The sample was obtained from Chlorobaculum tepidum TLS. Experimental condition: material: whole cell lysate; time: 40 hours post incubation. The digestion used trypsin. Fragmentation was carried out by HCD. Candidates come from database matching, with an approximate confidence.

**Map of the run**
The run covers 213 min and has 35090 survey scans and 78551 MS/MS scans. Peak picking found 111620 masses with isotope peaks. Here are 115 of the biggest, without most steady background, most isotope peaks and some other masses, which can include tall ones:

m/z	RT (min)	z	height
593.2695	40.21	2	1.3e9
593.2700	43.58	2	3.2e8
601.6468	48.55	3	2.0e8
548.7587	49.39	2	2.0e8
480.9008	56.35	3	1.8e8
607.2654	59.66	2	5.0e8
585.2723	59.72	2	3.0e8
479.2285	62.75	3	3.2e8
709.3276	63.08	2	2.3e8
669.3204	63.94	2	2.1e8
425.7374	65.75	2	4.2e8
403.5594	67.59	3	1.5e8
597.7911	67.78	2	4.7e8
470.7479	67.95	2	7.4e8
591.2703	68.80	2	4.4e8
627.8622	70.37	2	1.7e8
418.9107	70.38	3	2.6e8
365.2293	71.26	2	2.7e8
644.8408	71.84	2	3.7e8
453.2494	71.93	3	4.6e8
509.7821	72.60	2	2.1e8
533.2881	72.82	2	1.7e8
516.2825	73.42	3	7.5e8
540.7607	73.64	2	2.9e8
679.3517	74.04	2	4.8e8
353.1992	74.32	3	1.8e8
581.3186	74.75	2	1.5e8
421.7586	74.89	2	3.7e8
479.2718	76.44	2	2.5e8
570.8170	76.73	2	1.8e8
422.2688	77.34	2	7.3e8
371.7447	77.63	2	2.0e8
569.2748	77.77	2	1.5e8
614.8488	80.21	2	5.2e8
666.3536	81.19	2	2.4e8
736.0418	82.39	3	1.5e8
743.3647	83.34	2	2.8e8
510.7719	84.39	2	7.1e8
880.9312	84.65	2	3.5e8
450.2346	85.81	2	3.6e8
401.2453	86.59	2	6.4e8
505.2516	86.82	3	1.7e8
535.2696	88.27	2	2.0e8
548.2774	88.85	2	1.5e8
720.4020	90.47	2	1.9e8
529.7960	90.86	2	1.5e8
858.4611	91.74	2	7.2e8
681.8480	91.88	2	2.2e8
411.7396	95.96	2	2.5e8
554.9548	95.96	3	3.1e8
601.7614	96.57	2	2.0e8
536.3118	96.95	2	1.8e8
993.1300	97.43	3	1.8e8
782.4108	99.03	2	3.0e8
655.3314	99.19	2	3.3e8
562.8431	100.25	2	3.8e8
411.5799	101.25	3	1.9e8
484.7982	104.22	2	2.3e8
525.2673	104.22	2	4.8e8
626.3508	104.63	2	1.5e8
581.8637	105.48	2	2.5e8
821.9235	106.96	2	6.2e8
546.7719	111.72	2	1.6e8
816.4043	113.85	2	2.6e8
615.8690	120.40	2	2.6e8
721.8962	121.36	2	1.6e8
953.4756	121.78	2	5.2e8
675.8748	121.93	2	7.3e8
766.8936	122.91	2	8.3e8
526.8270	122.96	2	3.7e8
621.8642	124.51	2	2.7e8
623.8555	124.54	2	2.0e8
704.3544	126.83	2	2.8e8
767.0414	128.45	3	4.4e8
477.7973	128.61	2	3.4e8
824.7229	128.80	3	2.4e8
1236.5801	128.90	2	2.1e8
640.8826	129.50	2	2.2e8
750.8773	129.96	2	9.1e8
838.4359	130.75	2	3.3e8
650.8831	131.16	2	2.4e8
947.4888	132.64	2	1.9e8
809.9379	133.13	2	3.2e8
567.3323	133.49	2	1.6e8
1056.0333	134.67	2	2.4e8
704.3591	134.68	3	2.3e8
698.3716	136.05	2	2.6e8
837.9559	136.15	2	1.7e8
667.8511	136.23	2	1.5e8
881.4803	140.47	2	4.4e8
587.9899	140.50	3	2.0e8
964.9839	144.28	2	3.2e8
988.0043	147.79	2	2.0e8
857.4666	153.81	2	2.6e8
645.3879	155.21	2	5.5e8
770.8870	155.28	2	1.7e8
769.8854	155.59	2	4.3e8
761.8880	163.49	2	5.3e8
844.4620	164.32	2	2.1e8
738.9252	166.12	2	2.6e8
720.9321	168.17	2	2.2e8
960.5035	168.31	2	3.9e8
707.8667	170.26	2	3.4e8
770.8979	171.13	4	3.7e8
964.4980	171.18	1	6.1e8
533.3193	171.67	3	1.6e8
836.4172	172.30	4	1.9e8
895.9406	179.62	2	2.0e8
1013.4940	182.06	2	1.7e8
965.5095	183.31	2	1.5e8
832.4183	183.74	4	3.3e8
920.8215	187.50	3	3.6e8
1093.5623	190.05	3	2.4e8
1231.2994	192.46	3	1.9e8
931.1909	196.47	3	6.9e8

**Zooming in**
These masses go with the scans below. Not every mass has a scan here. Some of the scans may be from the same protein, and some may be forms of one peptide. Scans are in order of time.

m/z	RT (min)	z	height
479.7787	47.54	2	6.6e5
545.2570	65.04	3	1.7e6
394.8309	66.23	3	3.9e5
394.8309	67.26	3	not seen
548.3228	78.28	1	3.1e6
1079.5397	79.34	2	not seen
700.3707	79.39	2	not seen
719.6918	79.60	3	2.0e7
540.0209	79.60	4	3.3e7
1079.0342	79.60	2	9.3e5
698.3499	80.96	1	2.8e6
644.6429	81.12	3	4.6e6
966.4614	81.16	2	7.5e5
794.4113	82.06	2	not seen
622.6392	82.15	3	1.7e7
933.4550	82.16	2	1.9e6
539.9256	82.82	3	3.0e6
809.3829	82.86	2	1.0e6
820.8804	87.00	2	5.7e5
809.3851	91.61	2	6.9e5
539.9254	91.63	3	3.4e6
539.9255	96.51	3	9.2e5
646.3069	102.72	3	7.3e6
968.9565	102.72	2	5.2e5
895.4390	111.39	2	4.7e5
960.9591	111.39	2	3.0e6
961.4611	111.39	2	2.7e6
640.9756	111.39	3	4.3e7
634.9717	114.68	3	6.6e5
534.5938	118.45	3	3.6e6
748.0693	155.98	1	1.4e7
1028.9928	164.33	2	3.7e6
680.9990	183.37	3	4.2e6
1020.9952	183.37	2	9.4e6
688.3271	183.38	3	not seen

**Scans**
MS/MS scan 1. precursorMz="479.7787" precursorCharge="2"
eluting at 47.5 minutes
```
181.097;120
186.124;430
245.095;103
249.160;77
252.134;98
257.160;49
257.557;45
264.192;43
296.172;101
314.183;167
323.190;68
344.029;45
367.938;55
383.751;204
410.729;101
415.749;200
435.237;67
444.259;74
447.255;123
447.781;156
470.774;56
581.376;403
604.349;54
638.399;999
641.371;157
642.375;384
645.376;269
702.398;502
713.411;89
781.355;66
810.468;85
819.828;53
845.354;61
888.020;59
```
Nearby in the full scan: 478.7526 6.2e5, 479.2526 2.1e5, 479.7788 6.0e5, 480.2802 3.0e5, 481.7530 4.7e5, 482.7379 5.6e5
Putative peptide: AGKGPILM(+15.99)R, probability 99%
Protein: Adenylylsulfate reductase, alpha subunit (apsA, Q8KE27)
Ion assignments: 257.160 -> b3, 296.172 -> b4-H2O, 314.183 -> b4, 323.190 -> y5++, 383.751 -> y7-CH4SO++, 415.749 -> y7++, 435.237 -> y3, 444.259 -> y8++, 447.781 -> prec-CH4SO++, 470.774 -> prec-H2O++, 581.376 -> y5-CH4SO, 638.399 -> y6-CH4SO, 645.376 -> y5, 702.398 -> y6

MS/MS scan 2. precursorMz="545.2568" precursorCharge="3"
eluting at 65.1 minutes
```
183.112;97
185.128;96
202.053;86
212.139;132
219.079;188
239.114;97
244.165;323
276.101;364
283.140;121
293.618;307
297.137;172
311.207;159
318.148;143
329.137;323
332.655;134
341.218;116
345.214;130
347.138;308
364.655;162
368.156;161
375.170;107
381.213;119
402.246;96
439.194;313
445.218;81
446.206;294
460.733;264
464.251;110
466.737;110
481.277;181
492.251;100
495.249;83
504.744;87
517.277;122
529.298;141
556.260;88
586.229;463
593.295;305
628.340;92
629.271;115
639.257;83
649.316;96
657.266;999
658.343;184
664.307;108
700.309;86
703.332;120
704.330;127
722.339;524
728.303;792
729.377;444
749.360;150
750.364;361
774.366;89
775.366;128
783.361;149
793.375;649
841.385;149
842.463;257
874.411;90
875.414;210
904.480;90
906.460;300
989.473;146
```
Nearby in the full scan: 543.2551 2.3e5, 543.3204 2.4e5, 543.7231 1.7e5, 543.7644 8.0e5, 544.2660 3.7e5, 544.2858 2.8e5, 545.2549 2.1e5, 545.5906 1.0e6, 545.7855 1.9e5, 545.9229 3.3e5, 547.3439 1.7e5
Putative peptide: THEAM(+15.99)AALAETM(+15.99)TPK, probability 99%
Protein: Adenylylsulfate reductase, alpha subunit (apsA, Q8KE27)
Ion assignments: 185.128 -> int(AL), 219.079 -> int(AM(+15.99)), 239.114 -> b2, 244.165 -> y2, 293.618 -> b5++, 329.137 -> b6++, 345.214 -> y3, 364.655 -> b7++, 368.156 -> b3, 439.194 -> b4, 445.218 -> y8-NH3++, 492.251 -> y4, 529.298 -> y5-CH4SO, 586.229 -> b5, 593.295 -> y5, 629.271 -> a6, 639.257 -> b6-H2O, 657.266 -> b6, 658.343 -> y6-CH4SO, 664.307 -> b7-CH4SO, 700.309 -> a7, 704.330 -> y6-H2O, 722.339 -> y6, 728.303 -> b7, 729.377 -> y7-CH4SO, 775.366 -> y7-H2O, 793.375 -> y7, 841.385 -> b8, 842.463 -> y8-CH4SO, 906.460 -> y8

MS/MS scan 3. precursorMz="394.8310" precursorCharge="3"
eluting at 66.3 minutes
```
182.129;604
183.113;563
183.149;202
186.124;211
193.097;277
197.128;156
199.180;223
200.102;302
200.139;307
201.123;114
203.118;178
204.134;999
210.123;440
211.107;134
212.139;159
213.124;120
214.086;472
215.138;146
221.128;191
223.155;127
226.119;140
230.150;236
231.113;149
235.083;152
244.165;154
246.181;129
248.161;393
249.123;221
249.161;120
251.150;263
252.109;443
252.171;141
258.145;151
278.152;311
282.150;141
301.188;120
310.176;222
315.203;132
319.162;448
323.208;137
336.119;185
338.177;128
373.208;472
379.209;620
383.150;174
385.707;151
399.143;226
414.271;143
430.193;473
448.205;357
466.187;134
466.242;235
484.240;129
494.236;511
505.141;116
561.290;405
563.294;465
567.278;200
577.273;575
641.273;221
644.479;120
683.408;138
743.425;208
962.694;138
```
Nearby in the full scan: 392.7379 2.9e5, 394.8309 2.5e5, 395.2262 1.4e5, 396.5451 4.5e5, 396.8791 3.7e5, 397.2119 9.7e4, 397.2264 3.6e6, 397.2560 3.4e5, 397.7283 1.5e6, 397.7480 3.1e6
Putative peptide: NHMM(+15.99)M(+15.99)IDMK, probability 40% / NHM(+15.99)MM(+15.99)IDMK, probability 25% / NHM(+15.99)M(+15.99)MIDMK, probability 20% / another sequence or form, probability 15%
Protein: Adenylylsulfate reductase, alpha subunit (apsA, Q8KE27)
Ion assignments, taking the likeliest candidate: 235.083 -> b2-NH3, 252.109 -> b2, 278.152 -> y2, 383.150 -> b3, 466.187 -> y7++

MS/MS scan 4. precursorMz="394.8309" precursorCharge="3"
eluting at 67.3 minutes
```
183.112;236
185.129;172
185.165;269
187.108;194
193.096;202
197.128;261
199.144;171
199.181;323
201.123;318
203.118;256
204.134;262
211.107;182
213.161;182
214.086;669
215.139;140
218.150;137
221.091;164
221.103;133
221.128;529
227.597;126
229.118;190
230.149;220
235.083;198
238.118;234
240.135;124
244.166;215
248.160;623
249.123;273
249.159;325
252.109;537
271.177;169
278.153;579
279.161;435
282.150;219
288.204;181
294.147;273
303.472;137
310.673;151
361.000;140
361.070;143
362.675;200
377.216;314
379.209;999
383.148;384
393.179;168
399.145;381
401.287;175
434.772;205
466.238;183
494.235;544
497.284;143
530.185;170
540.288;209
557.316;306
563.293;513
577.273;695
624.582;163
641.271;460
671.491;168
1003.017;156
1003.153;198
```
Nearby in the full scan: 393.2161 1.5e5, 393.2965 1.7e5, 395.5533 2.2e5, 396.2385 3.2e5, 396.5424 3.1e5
Putative peptide: NHM(+15.99)MM(+15.99)IDMK, probability 50% / NHMM(+15.99)M(+15.99)IDMK, probability 35% / another sequence or form, probability 15%
Protein: Adenylylsulfate reductase, alpha subunit (apsA, Q8KE27)
Ion assignments, taking the likeliest candidate: 235.083 -> b2-NH3, 252.109 -> b2, 278.153 -> y2, 393.179 -> y3, 399.145 -> b3, 530.185 -> b4

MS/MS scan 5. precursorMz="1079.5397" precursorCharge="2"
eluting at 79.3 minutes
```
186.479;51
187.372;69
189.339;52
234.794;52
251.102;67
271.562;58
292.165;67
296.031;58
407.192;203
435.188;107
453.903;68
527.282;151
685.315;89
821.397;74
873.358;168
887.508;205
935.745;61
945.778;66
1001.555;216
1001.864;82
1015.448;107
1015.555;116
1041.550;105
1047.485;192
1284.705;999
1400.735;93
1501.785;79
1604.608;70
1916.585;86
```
Putative peptide: YKDYSTDPSVNPNYIRPK via the M+1 peak, probability 90%
Protein: Adenylylsulfate reductase, alpha subunit (apsA, Q8KE27)
Ion assignments: 251.102 -> int(YS), 292.165 -> b2, 407.192 -> b3, 873.358 -> b7, 887.508 -> y7, 1001.555 -> y8, 1284.705 -> y11

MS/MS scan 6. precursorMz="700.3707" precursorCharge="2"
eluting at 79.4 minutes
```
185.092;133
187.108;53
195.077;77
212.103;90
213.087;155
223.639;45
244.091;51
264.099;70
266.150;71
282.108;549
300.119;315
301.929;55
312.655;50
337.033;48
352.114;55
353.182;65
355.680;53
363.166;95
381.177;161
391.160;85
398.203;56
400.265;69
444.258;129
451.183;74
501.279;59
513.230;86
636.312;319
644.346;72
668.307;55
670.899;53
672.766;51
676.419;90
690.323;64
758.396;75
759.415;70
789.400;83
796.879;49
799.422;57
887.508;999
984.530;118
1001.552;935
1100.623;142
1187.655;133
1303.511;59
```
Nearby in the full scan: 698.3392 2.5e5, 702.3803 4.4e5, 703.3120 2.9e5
Putative peptide: DPSVNPNYIRPK, probability 99%
Protein: Adenylylsulfate reductase, alpha subunit (apsA, Q8KE27)
Ion assignments: 185.092 -> a2, 187.108 -> int(SV), 195.077 -> b2-H2O, 212.103 -> int(NP), 213.087 -> b2, 282.108 -> b3-H2O, 300.119 -> b3, 381.177 -> b4-H2O, 398.203 -> int(PSVN), 400.265 -> y3, 444.258 -> y7++, 501.279 -> y8++, 513.230 -> b5, 644.346 -> int(PNYIR), 676.419 -> y5, 887.508 -> y7, 984.530 -> y8-NH3, 1001.552 -> y8, 1100.623 -> y9, 1187.655 -> y10

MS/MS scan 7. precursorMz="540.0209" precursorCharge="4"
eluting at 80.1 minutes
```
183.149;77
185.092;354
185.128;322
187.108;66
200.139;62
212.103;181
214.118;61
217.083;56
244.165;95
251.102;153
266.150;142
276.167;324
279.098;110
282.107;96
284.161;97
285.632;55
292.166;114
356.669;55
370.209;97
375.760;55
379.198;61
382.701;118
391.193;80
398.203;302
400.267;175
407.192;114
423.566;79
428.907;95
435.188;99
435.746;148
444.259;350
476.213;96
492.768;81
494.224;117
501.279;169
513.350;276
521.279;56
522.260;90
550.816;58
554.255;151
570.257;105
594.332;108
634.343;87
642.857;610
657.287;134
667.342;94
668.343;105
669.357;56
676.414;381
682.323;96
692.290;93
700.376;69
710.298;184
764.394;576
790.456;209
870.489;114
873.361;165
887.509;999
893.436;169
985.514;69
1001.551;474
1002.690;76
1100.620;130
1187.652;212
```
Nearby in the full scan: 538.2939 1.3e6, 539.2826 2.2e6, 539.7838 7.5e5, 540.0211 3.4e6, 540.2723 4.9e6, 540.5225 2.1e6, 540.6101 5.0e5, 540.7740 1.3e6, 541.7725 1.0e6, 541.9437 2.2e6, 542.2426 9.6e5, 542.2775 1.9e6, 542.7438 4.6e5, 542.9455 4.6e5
Against scan 6, the neutral mass is about 757.33 Da heavier. The peaks in common include that scan's y3, y5, y7, y7++, y8, y8++, y9 and y10.
Putative peptide: YKDYSTDPSVNPNYIRPK, probability 99%
Protein: Adenylylsulfate reductase, alpha subunit (apsA, Q8KE27)
Ion assignments: 185.092 -> int(PS), 187.108 -> int(SV), 212.103 -> int(NP), 214.118 -> int(VN), 217.083 -> int(TD), 244.165 -> y2, 251.102 -> int(YS), 266.150 -> int(PSV-H2O), 279.098 -> int(DY), 284.161 -> int(PSV), 285.632 -> b4++, 292.166 -> b2, 379.198 -> a3, 398.203 -> int(PSVN), 400.267 -> y3, 407.192 -> b3, 428.907 -> y11+++, 435.746 -> y7-NH3++, 444.259 -> y7++, 492.768 -> y8-NH3++, 494.224 -> int(KDYS), 501.279 -> y8++, 513.350 -> y4, 550.816 -> y9++, 570.257 -> b4, 594.332 -> y10++, 634.343 -> y11-NH3++, 642.857 -> y11++, 657.287 -> b5, 676.414 -> y5, 700.376 -> y12++, 790.456 -> y6, 870.489 -> y7-NH3, 873.361 -> b7, 887.509 -> y7, 1001.551 -> y8, 1100.620 -> y9, 1187.652 -> y10

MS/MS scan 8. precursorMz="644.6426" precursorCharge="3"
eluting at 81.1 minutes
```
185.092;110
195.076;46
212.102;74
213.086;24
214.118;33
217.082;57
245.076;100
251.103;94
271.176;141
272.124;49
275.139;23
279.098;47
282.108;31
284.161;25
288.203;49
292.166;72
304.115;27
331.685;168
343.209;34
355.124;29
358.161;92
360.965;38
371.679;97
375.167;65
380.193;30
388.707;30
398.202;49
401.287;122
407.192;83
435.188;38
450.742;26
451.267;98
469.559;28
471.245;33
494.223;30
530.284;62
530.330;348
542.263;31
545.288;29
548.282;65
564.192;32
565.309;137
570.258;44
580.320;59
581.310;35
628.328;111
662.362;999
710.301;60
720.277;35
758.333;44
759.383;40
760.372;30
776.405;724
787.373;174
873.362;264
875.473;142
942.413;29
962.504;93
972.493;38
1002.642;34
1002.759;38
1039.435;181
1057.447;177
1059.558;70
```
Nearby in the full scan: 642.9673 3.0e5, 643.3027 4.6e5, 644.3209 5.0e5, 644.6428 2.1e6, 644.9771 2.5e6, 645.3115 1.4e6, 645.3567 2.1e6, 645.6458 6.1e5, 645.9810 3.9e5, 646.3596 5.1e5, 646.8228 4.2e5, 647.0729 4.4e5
Compared with scan 7, this peptide measures about 225.15 Da lighter. Recurring here: scan 7's b2, b3, b4 and b7. Shifted by that mass, divided by the ion's charge: scan 7's y4 to 288.203 (y2 here), y5 to 451.267 (y3 here), y6 to 565.309 (y4 here), y7 to 662.362 (y5 here), y7++ to 331.685 (y5++ here).
Putative peptide: YKDYSTDPSVNPNYIR, probability 99%
Protein: Adenylylsulfate reductase, alpha subunit (apsA, Q8KE27)
Ion assignments: 185.092 -> int(PS), 212.102 -> int(NP), 213.086 -> int(DP), 214.118 -> int(VN), 217.082 -> int(TD), 251.103 -> int(YS), 271.176 -> y2-NH3, 275.139 -> b2-NH3, 279.098 -> int(DY), 284.161 -> int(PSV), 288.203 -> y2, 292.166 -> b2, 304.115 -> int(STD), 331.685 -> y5++, 375.167 -> int(PNY), 380.193 -> y6-NH3++, 388.707 -> y6++, 398.202 -> int(PSVN), 407.192 -> b3, 451.267 -> y3, 494.223 -> int(KDYS), 530.284 -> y9++, 542.263 -> a4, 548.282 -> y4-NH3, 565.309 -> y4, 570.258 -> b4, 662.362 -> y5, 758.333 -> b6, 759.383 -> y6-NH3, 776.405 -> y6, 873.362 -> b7, 875.473 -> y7, 962.504 -> y8, 1039.435 -> b9-H2O, 1057.447 -> b9, 1059.558 -> y9

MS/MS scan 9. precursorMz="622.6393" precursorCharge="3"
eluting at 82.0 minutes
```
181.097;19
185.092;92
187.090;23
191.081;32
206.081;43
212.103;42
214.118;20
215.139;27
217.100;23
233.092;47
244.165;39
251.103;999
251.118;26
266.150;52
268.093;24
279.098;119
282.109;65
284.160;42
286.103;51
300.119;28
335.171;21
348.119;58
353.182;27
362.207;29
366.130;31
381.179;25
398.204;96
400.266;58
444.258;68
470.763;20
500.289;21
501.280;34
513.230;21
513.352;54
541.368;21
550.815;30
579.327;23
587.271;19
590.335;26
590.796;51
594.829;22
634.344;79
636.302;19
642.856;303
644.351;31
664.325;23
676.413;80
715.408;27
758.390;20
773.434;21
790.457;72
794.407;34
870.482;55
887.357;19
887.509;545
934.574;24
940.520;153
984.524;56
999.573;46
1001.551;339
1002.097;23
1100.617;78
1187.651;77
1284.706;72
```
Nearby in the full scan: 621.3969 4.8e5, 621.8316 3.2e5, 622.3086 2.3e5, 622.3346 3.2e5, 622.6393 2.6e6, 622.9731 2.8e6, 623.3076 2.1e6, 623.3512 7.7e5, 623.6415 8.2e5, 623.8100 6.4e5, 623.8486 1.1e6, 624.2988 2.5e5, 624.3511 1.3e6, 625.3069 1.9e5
Compared with scan 7, this peptide measures about 291.16 Da lighter. The peaks in common include that scan's y7, y7++, y8, y8++, y9, y9++, y10 and y11++. Moved by the same mass: scan 7's b4 to 279.098 (b2 here), b5 to 366.130 (b3 here).
Putative peptide: DYSTDPSVNPNYIRPK, probability 99%
Protein: Adenylylsulfate reductase, alpha subunit (apsA, Q8KE27)
Ion assignments: 185.092 -> int(PS), 212.103 -> int(NP), 214.118 -> int(VN), 244.165 -> y2, 251.103 -> a2, 266.150 -> int(PSV-H2O), 279.098 -> b2, 282.109 -> int(DPS-H2O), 284.160 -> int(PSV), 300.119 -> int(DPS), 348.119 -> b3-H2O, 366.130 -> b3, 398.204 -> int(PSVN), 400.266 -> y3, 444.258 -> y7++, 501.280 -> y8++, 513.352 -> y4, 550.815 -> y9++, 634.344 -> y11-NH3++, 642.856 -> y11++, 644.351 -> int(PNYIR), 676.413 -> y5, 773.434 -> y6-NH3, 790.457 -> y6, 794.407 -> y14++, 870.482 -> y7-NH3, 887.509 -> y7, 984.524 -> y8-NH3, 1001.551 -> y8, 1100.617 -> y9, 1187.651 -> y10, 1284.706 -> y11

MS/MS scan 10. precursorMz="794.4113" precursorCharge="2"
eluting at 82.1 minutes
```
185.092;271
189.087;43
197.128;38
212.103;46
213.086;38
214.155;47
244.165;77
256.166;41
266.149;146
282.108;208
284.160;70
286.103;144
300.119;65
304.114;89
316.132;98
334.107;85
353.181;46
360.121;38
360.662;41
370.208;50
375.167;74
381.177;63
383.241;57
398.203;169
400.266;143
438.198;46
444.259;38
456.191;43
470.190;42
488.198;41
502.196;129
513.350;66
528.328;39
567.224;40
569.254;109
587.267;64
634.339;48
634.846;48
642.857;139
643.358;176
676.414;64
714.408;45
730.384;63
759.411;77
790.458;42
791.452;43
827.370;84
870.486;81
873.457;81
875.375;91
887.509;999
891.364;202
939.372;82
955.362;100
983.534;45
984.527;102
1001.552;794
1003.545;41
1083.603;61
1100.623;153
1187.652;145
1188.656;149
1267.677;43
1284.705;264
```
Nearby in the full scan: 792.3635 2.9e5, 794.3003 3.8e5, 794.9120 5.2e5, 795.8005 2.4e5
Relative to scan 6, this peptide measures about 188.08 Da heavier. Recurring here: that scan's y3, y5, y7, y7++, y8, y9 and y10. Shifted by that mass: scan 6's b3 to 488.198 (b5 here).
Putative peptide: STDPSVNPNYIRPK, probability 99%
Protein: Adenylylsulfate reductase, alpha subunit (apsA, Q8KE27)
Ion assignments: 185.092 -> int(PS), 189.087 -> b2, 212.103 -> int(NP), 213.086 -> int(DP), 244.165 -> y2, 266.149 -> int(PSV-H2O), 282.108 -> int(DPS-H2O), 284.160 -> int(PSV), 286.103 -> b3-H2O, 300.119 -> int(DPS), 304.114 -> b3, 375.167 -> int(PNY), 383.241 -> y3-NH3, 398.203 -> int(PSVN), 400.266 -> y3, 444.259 -> y7++, 470.190 -> b5-H2O, 488.198 -> b5, 513.350 -> y4, 569.254 -> b6-H2O, 587.267 -> b6, 634.339 -> y11-NH3++, 634.846 -> y11-NH3++ M+1, 642.857 -> y11++, 643.358 -> y11++ M+1, 676.414 -> y5, 790.458 -> y6, 870.486 -> y7-NH3, 887.509 -> y7, 984.527 -> y8-NH3, 1001.552 -> y8, 1083.603 -> y9-NH3, 1100.623 -> y9, 1187.652 -> y10, 1188.656 -> y10 M+1, 1267.677 -> y11-NH3, 1284.705 -> y11

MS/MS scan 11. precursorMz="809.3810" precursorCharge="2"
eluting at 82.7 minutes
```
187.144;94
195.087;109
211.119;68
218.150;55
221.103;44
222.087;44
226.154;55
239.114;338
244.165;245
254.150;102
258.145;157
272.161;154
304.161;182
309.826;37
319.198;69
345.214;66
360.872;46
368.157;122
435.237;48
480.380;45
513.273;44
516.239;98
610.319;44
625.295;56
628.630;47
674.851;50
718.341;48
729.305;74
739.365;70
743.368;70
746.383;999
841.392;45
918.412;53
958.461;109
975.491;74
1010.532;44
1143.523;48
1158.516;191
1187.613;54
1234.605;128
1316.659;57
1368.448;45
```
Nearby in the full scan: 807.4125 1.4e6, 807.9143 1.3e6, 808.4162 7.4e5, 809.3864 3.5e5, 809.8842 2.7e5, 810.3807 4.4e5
Compared with scan 2, the neutral mass is about 16.00 Da lighter. The peaks in common include scan 2's b2, b3, b8, y2 and y3.
Putative peptide: THEAM(+15.99)AALAETMTPK, probability 85% / another sequence or form, probability 15%
Protein: Adenylylsulfate reductase, alpha subunit (apsA, Q8KE27)
Ion assignments: 211.119 -> a2, 221.103 -> b2-H2O, 226.154 -> y2-H2O, 239.114 -> b2, 244.165 -> y2, 345.214 -> y3, 368.157 -> b3, 841.392 -> b8
Likely interfering peptide: GITISTAHVEYQTAK/2 at m/z 809.93, with 218.150 -> y2, 272.161 -> b3, 319.198 -> y3, 610.319 -> y5, 739.365 -> y6, 975.491 -> y8, 1234.605 -> y11

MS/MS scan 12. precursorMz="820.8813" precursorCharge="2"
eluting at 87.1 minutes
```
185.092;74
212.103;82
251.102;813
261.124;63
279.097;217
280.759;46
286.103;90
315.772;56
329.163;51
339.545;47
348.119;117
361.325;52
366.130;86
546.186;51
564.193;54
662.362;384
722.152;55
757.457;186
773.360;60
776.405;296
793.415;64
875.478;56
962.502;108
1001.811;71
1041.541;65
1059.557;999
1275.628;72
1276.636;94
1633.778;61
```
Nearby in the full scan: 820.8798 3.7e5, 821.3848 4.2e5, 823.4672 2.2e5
Against scan 9, the neutral mass is about 225.15 Da lighter. Shared peaks include that scan's b2 and b3. Shifted by that mass: that scan's y7 to 662.362 (y5 here), y8 to 776.405 (y6 here), y9 to 875.478 (y7 here), y10 to 962.502 (y8 here), y11 to 1059.557 (y9 here).
Putative peptide: DYSTDPSVNPNYIR, probability 99%
Protein: Adenylylsulfate reductase, alpha subunit (apsA, Q8KE27)
Ion assignments: 185.092 -> int(PS), 212.103 -> int(NP), 251.102 -> a2, 279.097 -> b2, 348.119 -> b3-H2O, 366.130 -> b3, 564.193 -> b5-H2O, 662.362 -> y5, 776.405 -> y6, 875.478 -> y7, 962.502 -> y8, 1041.541 -> y9-H2O, 1059.557 -> y9, 1275.628 -> y11, 1276.636 -> y11 M+1

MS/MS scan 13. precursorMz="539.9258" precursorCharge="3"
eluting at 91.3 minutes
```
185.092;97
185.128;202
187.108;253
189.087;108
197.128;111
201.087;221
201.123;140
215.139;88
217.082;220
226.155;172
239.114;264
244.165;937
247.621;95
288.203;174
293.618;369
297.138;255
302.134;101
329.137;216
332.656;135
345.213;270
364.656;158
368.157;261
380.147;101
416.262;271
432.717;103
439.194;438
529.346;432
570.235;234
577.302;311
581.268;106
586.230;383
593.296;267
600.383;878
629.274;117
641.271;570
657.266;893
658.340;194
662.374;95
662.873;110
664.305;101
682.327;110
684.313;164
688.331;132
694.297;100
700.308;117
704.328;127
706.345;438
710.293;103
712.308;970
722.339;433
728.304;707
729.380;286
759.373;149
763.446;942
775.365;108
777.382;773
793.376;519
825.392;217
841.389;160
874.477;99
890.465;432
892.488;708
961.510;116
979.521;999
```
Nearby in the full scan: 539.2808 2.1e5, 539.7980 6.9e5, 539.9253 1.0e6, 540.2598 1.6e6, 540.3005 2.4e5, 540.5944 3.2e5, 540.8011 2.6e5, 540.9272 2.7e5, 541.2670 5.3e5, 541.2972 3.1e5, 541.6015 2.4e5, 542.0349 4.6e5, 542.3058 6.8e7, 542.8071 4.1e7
Same neutral mass as scan 11, in a different charge state, but 9 min later. The peaks in common include scan 11's b2, b3, b8, y2 and y3.
Putative peptide: THEAM(+15.99)AALAETMTPK, probability 99%
Protein: Adenylylsulfate reductase, alpha subunit (apsA, Q8KE27)
Ion assignments: 226.155 -> y2-H2O, 239.114 -> b2, 244.165 -> y2, 293.618 -> b5++, 302.134 -> int(AET), 329.137 -> b6++, 345.213 -> y3, 364.656 -> b7++, 368.157 -> b3, 439.194 -> b4, 577.302 -> y5, 586.230 -> b5, 629.274 -> a6, 657.266 -> b6, 664.305 -> b7-CH4SO, 688.331 -> y6-H2O, 700.308 -> a7, 706.345 -> y6, 710.293 -> b7-H2O, 728.304 -> b7, 759.373 -> y7-H2O, 777.382 -> y7, 841.389 -> b8, 890.465 -> y8, 961.510 -> y9
Likely interfering peptide: VSEYALQLR/2 at m/z 539.80, with 187.108 -> b2, 288.203 -> y2, 416.262 -> y3, 529.346 -> y4, 600.383 -> y5, 763.446 -> y6, 892.488 -> y7, 979.521 -> y8

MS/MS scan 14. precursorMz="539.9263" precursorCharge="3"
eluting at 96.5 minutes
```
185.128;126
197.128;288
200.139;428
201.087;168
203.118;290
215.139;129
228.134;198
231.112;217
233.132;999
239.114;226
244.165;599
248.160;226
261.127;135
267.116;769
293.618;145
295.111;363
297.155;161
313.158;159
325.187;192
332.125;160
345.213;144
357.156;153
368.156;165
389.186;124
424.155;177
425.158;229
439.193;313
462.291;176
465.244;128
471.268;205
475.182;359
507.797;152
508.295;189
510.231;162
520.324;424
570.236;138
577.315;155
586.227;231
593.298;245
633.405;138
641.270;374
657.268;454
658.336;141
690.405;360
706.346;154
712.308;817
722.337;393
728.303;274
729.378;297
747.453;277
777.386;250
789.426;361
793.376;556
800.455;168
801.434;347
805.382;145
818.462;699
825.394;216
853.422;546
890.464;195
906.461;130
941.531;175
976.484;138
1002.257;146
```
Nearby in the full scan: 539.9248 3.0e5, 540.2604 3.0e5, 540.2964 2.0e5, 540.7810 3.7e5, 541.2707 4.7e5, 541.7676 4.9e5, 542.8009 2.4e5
Same precursor as scan 13, but 5 min later. A modification may sit on another residue here, which would move the fragments between the two sites. Recurring here: that scan's b2, b3, b4, y2 and y3.
Putative peptide: THEAMAALAETM(+15.99)TPK, probability 99%
Protein: Adenylylsulfate reductase, alpha subunit (apsA, Q8KE27)
Ion assignments: 239.114 -> b2, 244.165 -> y2, 297.155 -> y5++, 332.125 -> int(EAM), 345.213 -> y3, 368.156 -> b3, 439.193 -> b4, 570.236 -> b5, 593.298 -> y5, 641.270 -> b6, 658.336 -> y6-CH4SO, 712.308 -> b7, 722.337 -> y6, 729.378 -> y7-CH4SO, 793.376 -> y7, 825.394 -> b8, 906.461 -> y8

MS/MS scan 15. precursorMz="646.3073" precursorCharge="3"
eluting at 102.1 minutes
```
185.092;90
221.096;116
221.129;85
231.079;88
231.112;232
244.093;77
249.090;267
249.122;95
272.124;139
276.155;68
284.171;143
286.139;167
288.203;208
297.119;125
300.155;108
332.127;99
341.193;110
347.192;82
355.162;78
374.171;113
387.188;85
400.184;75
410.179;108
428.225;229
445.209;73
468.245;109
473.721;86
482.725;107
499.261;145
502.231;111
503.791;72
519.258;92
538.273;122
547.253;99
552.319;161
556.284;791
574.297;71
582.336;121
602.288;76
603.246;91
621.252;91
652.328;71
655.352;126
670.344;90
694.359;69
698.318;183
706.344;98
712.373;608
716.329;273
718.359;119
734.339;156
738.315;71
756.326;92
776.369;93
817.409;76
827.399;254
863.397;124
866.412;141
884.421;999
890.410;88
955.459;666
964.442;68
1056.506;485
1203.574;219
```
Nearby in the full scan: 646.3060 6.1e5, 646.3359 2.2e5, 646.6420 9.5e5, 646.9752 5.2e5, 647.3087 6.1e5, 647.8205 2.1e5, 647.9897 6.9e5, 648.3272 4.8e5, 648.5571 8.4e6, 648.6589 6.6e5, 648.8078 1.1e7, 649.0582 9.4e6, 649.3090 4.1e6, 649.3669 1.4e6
Putative peptide: M(+15.99)TTVDGLFTAGDGVGASGHK, probability 99%
Protein: Adenylylsulfate reductase, alpha subunit (apsA, Q8KE27)
Ion assignments: 185.092 -> b2-CH4SO, 221.096 -> a2, 221.129 -> int(FT-CO), 231.079 -> b2-H2O, 231.112 -> int(FT-H2O), 244.093 -> int(AGD), 249.090 -> b2, 249.122 -> int(FT), 272.124 -> int(VDG), 284.171 -> y2, 286.139 -> b3-CH4SO, 332.127 -> b3-H2O, 341.193 -> y3, 428.225 -> y4, 499.261 -> y5, 538.273 -> y6-H2O, 556.284 -> y6, 602.288 -> y13++, 603.246 -> b6-H2O, 621.252 -> b6, 655.352 -> y7, 670.344 -> b7-CH4SO, 694.359 -> y8-H2O, 706.344 -> a7, 712.373 -> y8, 716.329 -> b7-H2O, 734.339 -> b7, 817.409 -> b8-CH4SO, 827.399 -> y9, 863.397 -> b8-H2O, 866.412 -> y10-H2O, 884.421 -> y10, 955.459 -> y11, 964.442 -> b9-H2O, 1056.506 -> y12, 1203.574 -> y13

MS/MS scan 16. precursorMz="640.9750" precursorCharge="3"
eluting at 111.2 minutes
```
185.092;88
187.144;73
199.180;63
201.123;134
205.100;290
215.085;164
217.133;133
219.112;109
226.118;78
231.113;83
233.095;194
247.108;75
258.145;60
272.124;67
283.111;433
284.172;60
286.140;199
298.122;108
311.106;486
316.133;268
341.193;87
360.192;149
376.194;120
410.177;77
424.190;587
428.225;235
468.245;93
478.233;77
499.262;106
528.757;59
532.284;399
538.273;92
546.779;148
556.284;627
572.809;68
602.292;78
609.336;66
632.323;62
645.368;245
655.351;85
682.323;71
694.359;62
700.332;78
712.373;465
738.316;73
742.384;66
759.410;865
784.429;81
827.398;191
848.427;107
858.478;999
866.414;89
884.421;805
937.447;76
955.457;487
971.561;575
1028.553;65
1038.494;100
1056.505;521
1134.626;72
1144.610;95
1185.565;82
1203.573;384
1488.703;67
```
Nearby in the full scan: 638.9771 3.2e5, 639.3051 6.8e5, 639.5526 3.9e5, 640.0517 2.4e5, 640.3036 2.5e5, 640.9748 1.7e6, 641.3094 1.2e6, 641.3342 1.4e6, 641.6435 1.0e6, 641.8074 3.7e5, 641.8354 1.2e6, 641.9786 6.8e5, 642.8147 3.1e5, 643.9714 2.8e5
Relative to scan 15, this peptide measures about 16.00 Da lighter. Shared peaks include that scan's y7, y8, y9, y10, y11, y12, y13 and y13++. Shifted by that mass: that scan's b2 to 233.095.
Putative peptide: MTTVDGLFTAGDGVGASGHK, probability 99%
Protein: Adenylylsulfate reductase, alpha subunit (apsA, Q8KE27)
Ion assignments: 201.123 -> int(TV), 205.100 -> a2, 215.085 -> b2-H2O, 233.095 -> b2, 272.124 -> int(VDG), 284.172 -> y2, 286.140 -> int(DGL), 316.133 -> b3-H2O, 341.193 -> y3, 428.225 -> y4, 478.233 -> y11++, 499.262 -> y5, 528.757 -> y12++, 538.273 -> y6-H2O, 556.284 -> y6, 602.292 -> y13++, 655.351 -> y7, 694.359 -> y8-H2O, 700.332 -> b7-H2O, 712.373 -> y8, 827.398 -> y9, 866.414 -> y10-H2O, 884.421 -> y10, 937.447 -> y11-H2O, 955.457 -> y11, 1038.494 -> y12-H2O, 1056.505 -> y12, 1185.565 -> y13-H2O, 1203.573 -> y13, 1488.703 -> y16
Likely interfering peptide: M(+15.99)YLVNLGVSGGR/2 at m/z 641.33, with 311.106 -> b2, 376.194 -> y4, 424.190 -> b3, 532.284 -> y6, 645.368 -> y7, 759.410 -> y8, 858.478 -> y9, 971.561 -> y10, 1134.626 -> y11

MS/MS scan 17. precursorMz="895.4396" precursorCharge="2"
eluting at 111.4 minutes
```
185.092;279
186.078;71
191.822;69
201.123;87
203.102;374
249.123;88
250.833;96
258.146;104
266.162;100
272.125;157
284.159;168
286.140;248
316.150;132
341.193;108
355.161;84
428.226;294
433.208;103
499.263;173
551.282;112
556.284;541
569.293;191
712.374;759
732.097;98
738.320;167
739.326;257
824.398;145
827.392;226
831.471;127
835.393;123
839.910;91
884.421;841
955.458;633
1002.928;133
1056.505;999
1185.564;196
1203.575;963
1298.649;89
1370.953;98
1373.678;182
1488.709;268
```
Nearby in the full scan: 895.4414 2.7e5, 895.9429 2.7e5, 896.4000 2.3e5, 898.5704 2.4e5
Relative to scan 16, this peptide measures about 131.04 Da lighter. The two peak together, so the shorter may have broken off the longer in the ion source. Shared peaks include that scan's y6, y8, y9, y10, y11, y12, y13 and y16.
Putative peptide: TTVDGLFTAGDGVGASGHK, probability 99%
Protein: Adenylylsulfate reductase, alpha subunit (apsA, Q8KE27)
Ion assignments: 185.092 -> b2-H2O, 201.123 -> int(TV), 203.102 -> b2, 249.123 -> int(FT), 266.162 -> y2-H2O, 272.125 -> int(VDG), 284.159 -> b3-H2O, 286.140 -> int(DGL), 316.150 -> int(TVD), 341.193 -> y3, 428.226 -> y4, 433.208 -> int(DGLF), 499.263 -> y5, 556.284 -> y6, 569.293 -> b6-H2O, 712.374 -> y8, 827.392 -> y9, 884.421 -> y10, 955.458 -> y11, 1056.505 -> y12, 1185.564 -> y13-H2O, 1203.575 -> y13, 1298.649 -> y14-H2O, 1373.678 -> y15, 1488.709 -> y16

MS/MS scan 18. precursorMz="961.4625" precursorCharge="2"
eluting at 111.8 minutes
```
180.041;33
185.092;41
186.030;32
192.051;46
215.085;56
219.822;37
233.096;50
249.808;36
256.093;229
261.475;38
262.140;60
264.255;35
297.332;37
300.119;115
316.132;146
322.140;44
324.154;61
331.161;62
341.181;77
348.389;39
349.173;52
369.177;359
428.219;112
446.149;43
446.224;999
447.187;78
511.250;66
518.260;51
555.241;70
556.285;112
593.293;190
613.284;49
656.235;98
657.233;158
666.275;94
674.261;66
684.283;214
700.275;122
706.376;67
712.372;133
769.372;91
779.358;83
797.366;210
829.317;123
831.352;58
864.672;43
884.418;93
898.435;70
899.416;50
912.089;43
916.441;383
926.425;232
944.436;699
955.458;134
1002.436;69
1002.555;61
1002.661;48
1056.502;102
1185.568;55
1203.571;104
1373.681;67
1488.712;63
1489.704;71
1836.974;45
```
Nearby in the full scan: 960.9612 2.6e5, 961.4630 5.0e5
Putative peptide: MTTVDGLFTAGDGVGASGHK via the M+1 peak, probability 99%
Protein: Adenylylsulfate reductase, alpha subunit (apsA, Q8KE27)
Ion assignments: 215.085 -> b2-H2O, 233.096 -> b2, 316.132 -> b3-H2O, 428.219 -> y4, 556.285 -> y6, 593.293 -> y13-H2O++, 712.372 -> y8, 884.418 -> y10, 955.458 -> y11, 1056.502 -> y12, 1185.568 -> y13-H2O, 1203.571 -> y13, 1373.681 -> y15, 1488.712 -> y16, 1489.704 -> y16 M+1

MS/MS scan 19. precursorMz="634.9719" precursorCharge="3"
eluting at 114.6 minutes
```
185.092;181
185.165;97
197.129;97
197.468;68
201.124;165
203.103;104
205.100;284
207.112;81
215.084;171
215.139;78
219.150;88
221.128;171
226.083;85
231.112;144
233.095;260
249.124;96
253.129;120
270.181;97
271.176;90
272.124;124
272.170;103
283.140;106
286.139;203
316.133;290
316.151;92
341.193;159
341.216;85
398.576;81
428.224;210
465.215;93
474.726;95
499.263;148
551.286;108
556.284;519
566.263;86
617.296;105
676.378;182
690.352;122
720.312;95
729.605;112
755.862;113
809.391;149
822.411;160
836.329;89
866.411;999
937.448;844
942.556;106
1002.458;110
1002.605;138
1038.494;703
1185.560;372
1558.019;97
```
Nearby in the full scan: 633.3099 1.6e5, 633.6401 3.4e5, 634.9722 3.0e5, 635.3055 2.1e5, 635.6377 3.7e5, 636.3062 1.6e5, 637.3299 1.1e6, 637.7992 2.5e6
Compared with scan 16, this peptide measures about 18.01 Da lighter. The peaks in common include that scan's b2, y3, y4, y5 and y6. Shifted by that mass: scan 16's y9 to 809.391, y10 to 866.411, y11 to 937.448, y12 to 1038.494, y13 to 1185.560.
Putative peptide: MTTVDGLFTAGD(-18.01)GVGASGHK, probability 85% / another sequence or form, probability 15%
Protein: Adenylylsulfate reductase, alpha subunit (apsA, Q8KE27)
Ion assignments: 185.092 -> int(TT-H2O), 201.124 -> int(TV), 203.103 -> int(TT), 205.100 -> a2, 215.084 -> b2-H2O, 221.128 -> int(FT-CO), 226.083 -> int(AGD(-18.01)), 231.112 -> int(FT-H2O), 233.095 -> b2, 249.124 -> int(FT), 272.124 -> int(VDG), 286.139 -> int(DGL), 316.133 -> b3-H2O, 316.151 -> int(TVD), 341.193 -> y3, 428.224 -> y4, 499.263 -> y5, 556.284 -> y6, 809.391 -> y9, 866.411 -> y10, 937.448 -> y11, 1038.494 -> y12, 1185.560 -> y13

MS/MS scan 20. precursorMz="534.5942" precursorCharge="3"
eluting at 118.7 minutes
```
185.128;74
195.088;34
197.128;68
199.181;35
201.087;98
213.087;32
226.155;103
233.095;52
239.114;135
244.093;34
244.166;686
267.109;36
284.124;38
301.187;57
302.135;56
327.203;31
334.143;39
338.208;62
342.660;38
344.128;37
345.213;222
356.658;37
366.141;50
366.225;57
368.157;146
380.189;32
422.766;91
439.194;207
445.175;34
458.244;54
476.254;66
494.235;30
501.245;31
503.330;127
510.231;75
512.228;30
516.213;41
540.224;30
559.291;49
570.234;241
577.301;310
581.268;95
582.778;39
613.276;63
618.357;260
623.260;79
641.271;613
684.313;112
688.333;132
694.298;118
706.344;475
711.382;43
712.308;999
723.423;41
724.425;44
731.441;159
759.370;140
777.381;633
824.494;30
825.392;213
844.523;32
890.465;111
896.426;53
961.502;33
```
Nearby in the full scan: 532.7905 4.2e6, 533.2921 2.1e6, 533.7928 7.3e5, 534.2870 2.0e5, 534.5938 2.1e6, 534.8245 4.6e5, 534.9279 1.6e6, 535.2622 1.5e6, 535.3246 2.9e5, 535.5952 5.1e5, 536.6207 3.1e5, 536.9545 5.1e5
Compared with scan 11, the neutral mass is about 15.99 Da lighter. Shared peaks include that scan's b2, b3, y2 and y3. Shifted by that mass: scan 11's b8 to 825.392.
Putative peptide: THEAMAALAETMTPK, probability 99%
Protein: Adenylylsulfate reductase, alpha subunit (apsA, Q8KE27)
Ion assignments: 185.128 -> int(AL), 201.087 -> int(EA), 226.155 -> y2-H2O, 233.095 -> int(TM), 239.114 -> b2, 244.166 -> y2, 267.109 -> int(HE), 284.124 -> int(AET-H2O), 302.135 -> int(AET), 327.203 -> y3-H2O, 334.143 -> int(TMT), 345.213 -> y3, 356.658 -> b7++, 368.157 -> b3, 380.189 -> y7-H2O++, 439.194 -> b4, 458.244 -> y4-H2O, 476.254 -> y4, 559.291 -> y5-H2O, 570.234 -> b5, 577.301 -> y5, 613.276 -> a6, 623.260 -> b6-H2O, 641.271 -> b6, 684.313 -> a7, 688.333 -> y6-H2O, 694.298 -> b7-H2O, 706.344 -> y6, 712.308 -> b7, 759.370 -> y7-H2O, 777.381 -> y7, 825.392 -> b8, 890.465 -> y8, 896.426 -> b9, 961.502 -> y9

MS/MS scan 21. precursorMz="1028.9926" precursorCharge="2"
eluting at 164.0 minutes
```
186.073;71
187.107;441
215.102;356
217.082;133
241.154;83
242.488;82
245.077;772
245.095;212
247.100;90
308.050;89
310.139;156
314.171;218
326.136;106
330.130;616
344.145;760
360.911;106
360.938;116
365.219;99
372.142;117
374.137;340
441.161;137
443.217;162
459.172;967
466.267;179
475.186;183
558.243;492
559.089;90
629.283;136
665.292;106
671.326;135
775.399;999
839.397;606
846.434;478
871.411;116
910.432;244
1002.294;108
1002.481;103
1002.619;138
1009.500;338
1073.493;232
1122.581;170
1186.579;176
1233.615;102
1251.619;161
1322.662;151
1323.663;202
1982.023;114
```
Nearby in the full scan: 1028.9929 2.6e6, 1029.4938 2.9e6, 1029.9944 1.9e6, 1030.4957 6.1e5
Putative peptide: DVDEVIAEIYAPM(+15.99)ETFAK, probability 99%
Protein: Adenylylsulfate reductase, alpha subunit (apsA, Q8KE27)
Ion assignments: 187.107 -> a2, 215.102 -> b2, 217.082 -> int(DE-CO), 245.077 -> int(DE), 245.095 -> int(PM(+15.99)), 314.171 -> int(IAE), 326.136 -> int(VDE-H2O), 330.130 -> b3, 344.145 -> int(VDE), 365.219 -> y3, 374.137 -> int(PM(+15.99)E), 441.161 -> b4-H2O, 443.217 -> int(VDEV), 459.172 -> b4, 466.267 -> y4, 475.186 -> int(PM(+15.99)ET), 558.243 -> b5, 671.326 -> b6, 775.399 -> y7-CH4SO, 839.397 -> y7, 846.434 -> y8-CH4SO, 871.411 -> b8, 910.432 -> y8, 1009.500 -> y9-CH4SO, 1073.493 -> y9, 1122.581 -> y10-CH4SO, 1186.579 -> y10, 1251.619 -> y11-CH4SO, 1322.662 -> y12-CH4SO, 1323.663 -> y12-CH4SO M+1

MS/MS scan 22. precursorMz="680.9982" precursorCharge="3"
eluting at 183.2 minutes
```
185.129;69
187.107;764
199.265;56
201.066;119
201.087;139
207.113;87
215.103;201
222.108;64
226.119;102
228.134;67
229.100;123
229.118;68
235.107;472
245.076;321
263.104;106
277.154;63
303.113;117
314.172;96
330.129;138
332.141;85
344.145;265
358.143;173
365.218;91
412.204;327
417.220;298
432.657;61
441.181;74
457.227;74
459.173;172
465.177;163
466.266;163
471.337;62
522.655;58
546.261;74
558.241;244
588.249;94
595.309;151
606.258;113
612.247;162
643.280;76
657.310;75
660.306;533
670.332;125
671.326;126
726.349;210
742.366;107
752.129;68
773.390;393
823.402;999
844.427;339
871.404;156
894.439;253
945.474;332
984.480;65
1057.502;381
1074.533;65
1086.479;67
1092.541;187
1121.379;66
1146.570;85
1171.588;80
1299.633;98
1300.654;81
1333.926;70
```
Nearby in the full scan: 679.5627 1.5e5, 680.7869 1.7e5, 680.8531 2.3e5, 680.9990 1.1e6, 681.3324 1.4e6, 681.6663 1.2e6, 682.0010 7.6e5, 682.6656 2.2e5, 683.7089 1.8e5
Relative to scan 21, the neutral mass is about 16.00 Da lighter. The peaks in common include that scan's b2, b3, b4, b5, b6, b8, y3 and y4. Moved by the same mass: that scan's y7 to 823.402, y8 to 894.439, y9 to 1057.502.
Putative peptide: DVDEVIAEIYAPMETFAK, probability 99%
Protein: Adenylylsulfate reductase, alpha subunit (apsA, Q8KE27)
Ion assignments: 185.129 -> int(IA), 187.107 -> a2, 201.087 -> int(AE), 207.113 -> int(YA-CO), 215.103 -> b2, 229.100 -> int(PM), 229.118 -> int(EV), 235.107 -> int(YA), 245.076 -> int(DE), 277.154 -> int(IY), 314.172 -> int(IAE), 330.129 -> b3, 344.145 -> int(VDE), 358.143 -> int(PME), 365.218 -> y3, 412.204 -> y7++, 457.227 -> int(DEVI), 459.173 -> b4, 466.266 -> y4, 558.241 -> b5, 595.309 -> y5, 606.258 -> int(PMETF), 671.326 -> b6, 726.349 -> y6, 742.366 -> b7, 823.402 -> y7, 871.404 -> b8, 894.439 -> y8, 984.480 -> b9, 1057.502 -> y9, 1299.633 -> y11

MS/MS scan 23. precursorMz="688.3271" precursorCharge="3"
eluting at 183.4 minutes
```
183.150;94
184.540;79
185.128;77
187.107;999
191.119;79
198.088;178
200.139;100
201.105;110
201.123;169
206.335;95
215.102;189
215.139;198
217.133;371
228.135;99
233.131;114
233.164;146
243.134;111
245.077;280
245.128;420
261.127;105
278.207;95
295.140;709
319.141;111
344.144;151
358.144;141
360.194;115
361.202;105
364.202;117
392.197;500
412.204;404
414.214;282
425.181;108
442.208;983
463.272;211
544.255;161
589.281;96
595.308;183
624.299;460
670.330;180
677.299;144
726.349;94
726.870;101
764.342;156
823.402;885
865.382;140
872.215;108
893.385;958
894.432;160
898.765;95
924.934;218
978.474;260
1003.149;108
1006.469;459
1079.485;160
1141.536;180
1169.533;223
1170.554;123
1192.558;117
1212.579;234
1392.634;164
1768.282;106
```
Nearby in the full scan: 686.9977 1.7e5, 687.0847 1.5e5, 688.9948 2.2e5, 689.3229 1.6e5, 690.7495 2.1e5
Putative peptide: DVDEVIAEIYAPMETFAK + a sodium ion in place of a proton (+21.982 Da) (site open), probability 40% / another sequence or form, probability 60%
Protein: Adenylylsulfate reductase, alpha subunit (apsA, Q8KE27), if the peptide is right
Ion assignments: 187.107 -> a2, 200.139 -> y2-H2O, 201.123 -> y2-NH3, 215.102 -> b2, 344.144 -> int(VDE), 358.144 -> int(PME), 412.204 -> y7++, 595.308 -> y5, 677.299 -> int(PMETFA), 726.349 -> y6, 823.402 -> y7, 893.385 -> b8, 894.432 -> y8, 924.934 -> y16++, 978.474 -> a9, 1006.469 -> b9, 1141.536 -> a10, 1169.533 -> b10, 1392.634 -> y12

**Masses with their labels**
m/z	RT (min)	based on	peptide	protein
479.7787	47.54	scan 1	AGKGPILM(+15.99)R	apsA
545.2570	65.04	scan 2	THEAM(+15.99)AALAETM(+15.99)TPK	apsA
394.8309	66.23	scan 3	NHMM(+15.99)M(+15.99)IDMK (site uncertain)	apsA
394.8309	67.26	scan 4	NHM(+15.99)MM(+15.99)IDMK (site uncertain)	apsA
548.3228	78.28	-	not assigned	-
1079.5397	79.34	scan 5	YKDYSTDPSVNPNYIRPK via the M+1 peak	apsA
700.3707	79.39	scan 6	DPSVNPNYIRPK	apsA
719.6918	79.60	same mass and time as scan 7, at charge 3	YKDYSTDPSVNPNYIRPK	apsA
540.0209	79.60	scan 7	YKDYSTDPSVNPNYIRPK	apsA
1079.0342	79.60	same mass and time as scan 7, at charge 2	YKDYSTDPSVNPNYIRPK	apsA
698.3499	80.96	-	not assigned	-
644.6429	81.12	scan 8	YKDYSTDPSVNPNYIR	apsA
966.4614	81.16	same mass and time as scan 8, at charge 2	YKDYSTDPSVNPNYIR	apsA
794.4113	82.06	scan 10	STDPSVNPNYIRPK	apsA
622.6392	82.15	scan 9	DYSTDPSVNPNYIRPK	apsA
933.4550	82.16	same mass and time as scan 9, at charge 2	DYSTDPSVNPNYIRPK	apsA
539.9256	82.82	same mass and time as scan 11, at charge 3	THEAM(+15.99)AALAETMTPK	apsA
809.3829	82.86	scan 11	THEAM(+15.99)AALAETMTPK	apsA
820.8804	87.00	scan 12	DYSTDPSVNPNYIR	apsA
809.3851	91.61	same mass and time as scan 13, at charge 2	THEAM(+15.99)AALAETMTPK	apsA
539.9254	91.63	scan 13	THEAM(+15.99)AALAETMTPK	apsA
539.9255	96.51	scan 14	THEAMAALAETM(+15.99)TPK	apsA
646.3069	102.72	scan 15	M(+15.99)TTVDGLFTAGDGVGASGHK	apsA
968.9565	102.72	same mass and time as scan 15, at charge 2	M(+15.99)TTVDGLFTAGDGVGASGHK	apsA
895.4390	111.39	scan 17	TTVDGLFTAGDGVGASGHK	apsA
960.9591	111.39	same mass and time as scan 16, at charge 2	MTTVDGLFTAGDGVGASGHK	apsA
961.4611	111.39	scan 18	MTTVDGLFTAGDGVGASGHK via the M+1 peak	apsA
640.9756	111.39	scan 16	MTTVDGLFTAGDGVGASGHK	apsA
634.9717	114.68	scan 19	MTTVDGLFTAGD(-18.01)GVGASGHK	apsA
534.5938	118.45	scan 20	THEAMAALAETMTPK	apsA
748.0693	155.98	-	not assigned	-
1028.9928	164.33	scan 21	DVDEVIAEIYAPM(+15.99)ETFAK	apsA
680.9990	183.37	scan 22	DVDEVIAEIYAPMETFAK	apsA
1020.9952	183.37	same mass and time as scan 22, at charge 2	DVDEVIAEIYAPMETFAK	apsA
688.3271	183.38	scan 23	DVDEVIAEIYAPMETFAK, carrying a sodium ion in place of a proton (+21.982 Da) at an undetermined site (only a guess)	apsA, if the peptide is right

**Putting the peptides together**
- Scans 1, 2, 3, 4, 5, 6, 7, 8, 9, 10, 11, 12, 13, 14, 15, 16, 17, 18, 19, 20, 21 and 22: 12 peptides of Adenylylsulfate reductase, alpha subunit (apsA, Q8KE27). These scans cover residues 336-368, 445-464 and 497-532 of its 658 residues. Scan 23 may belong here too.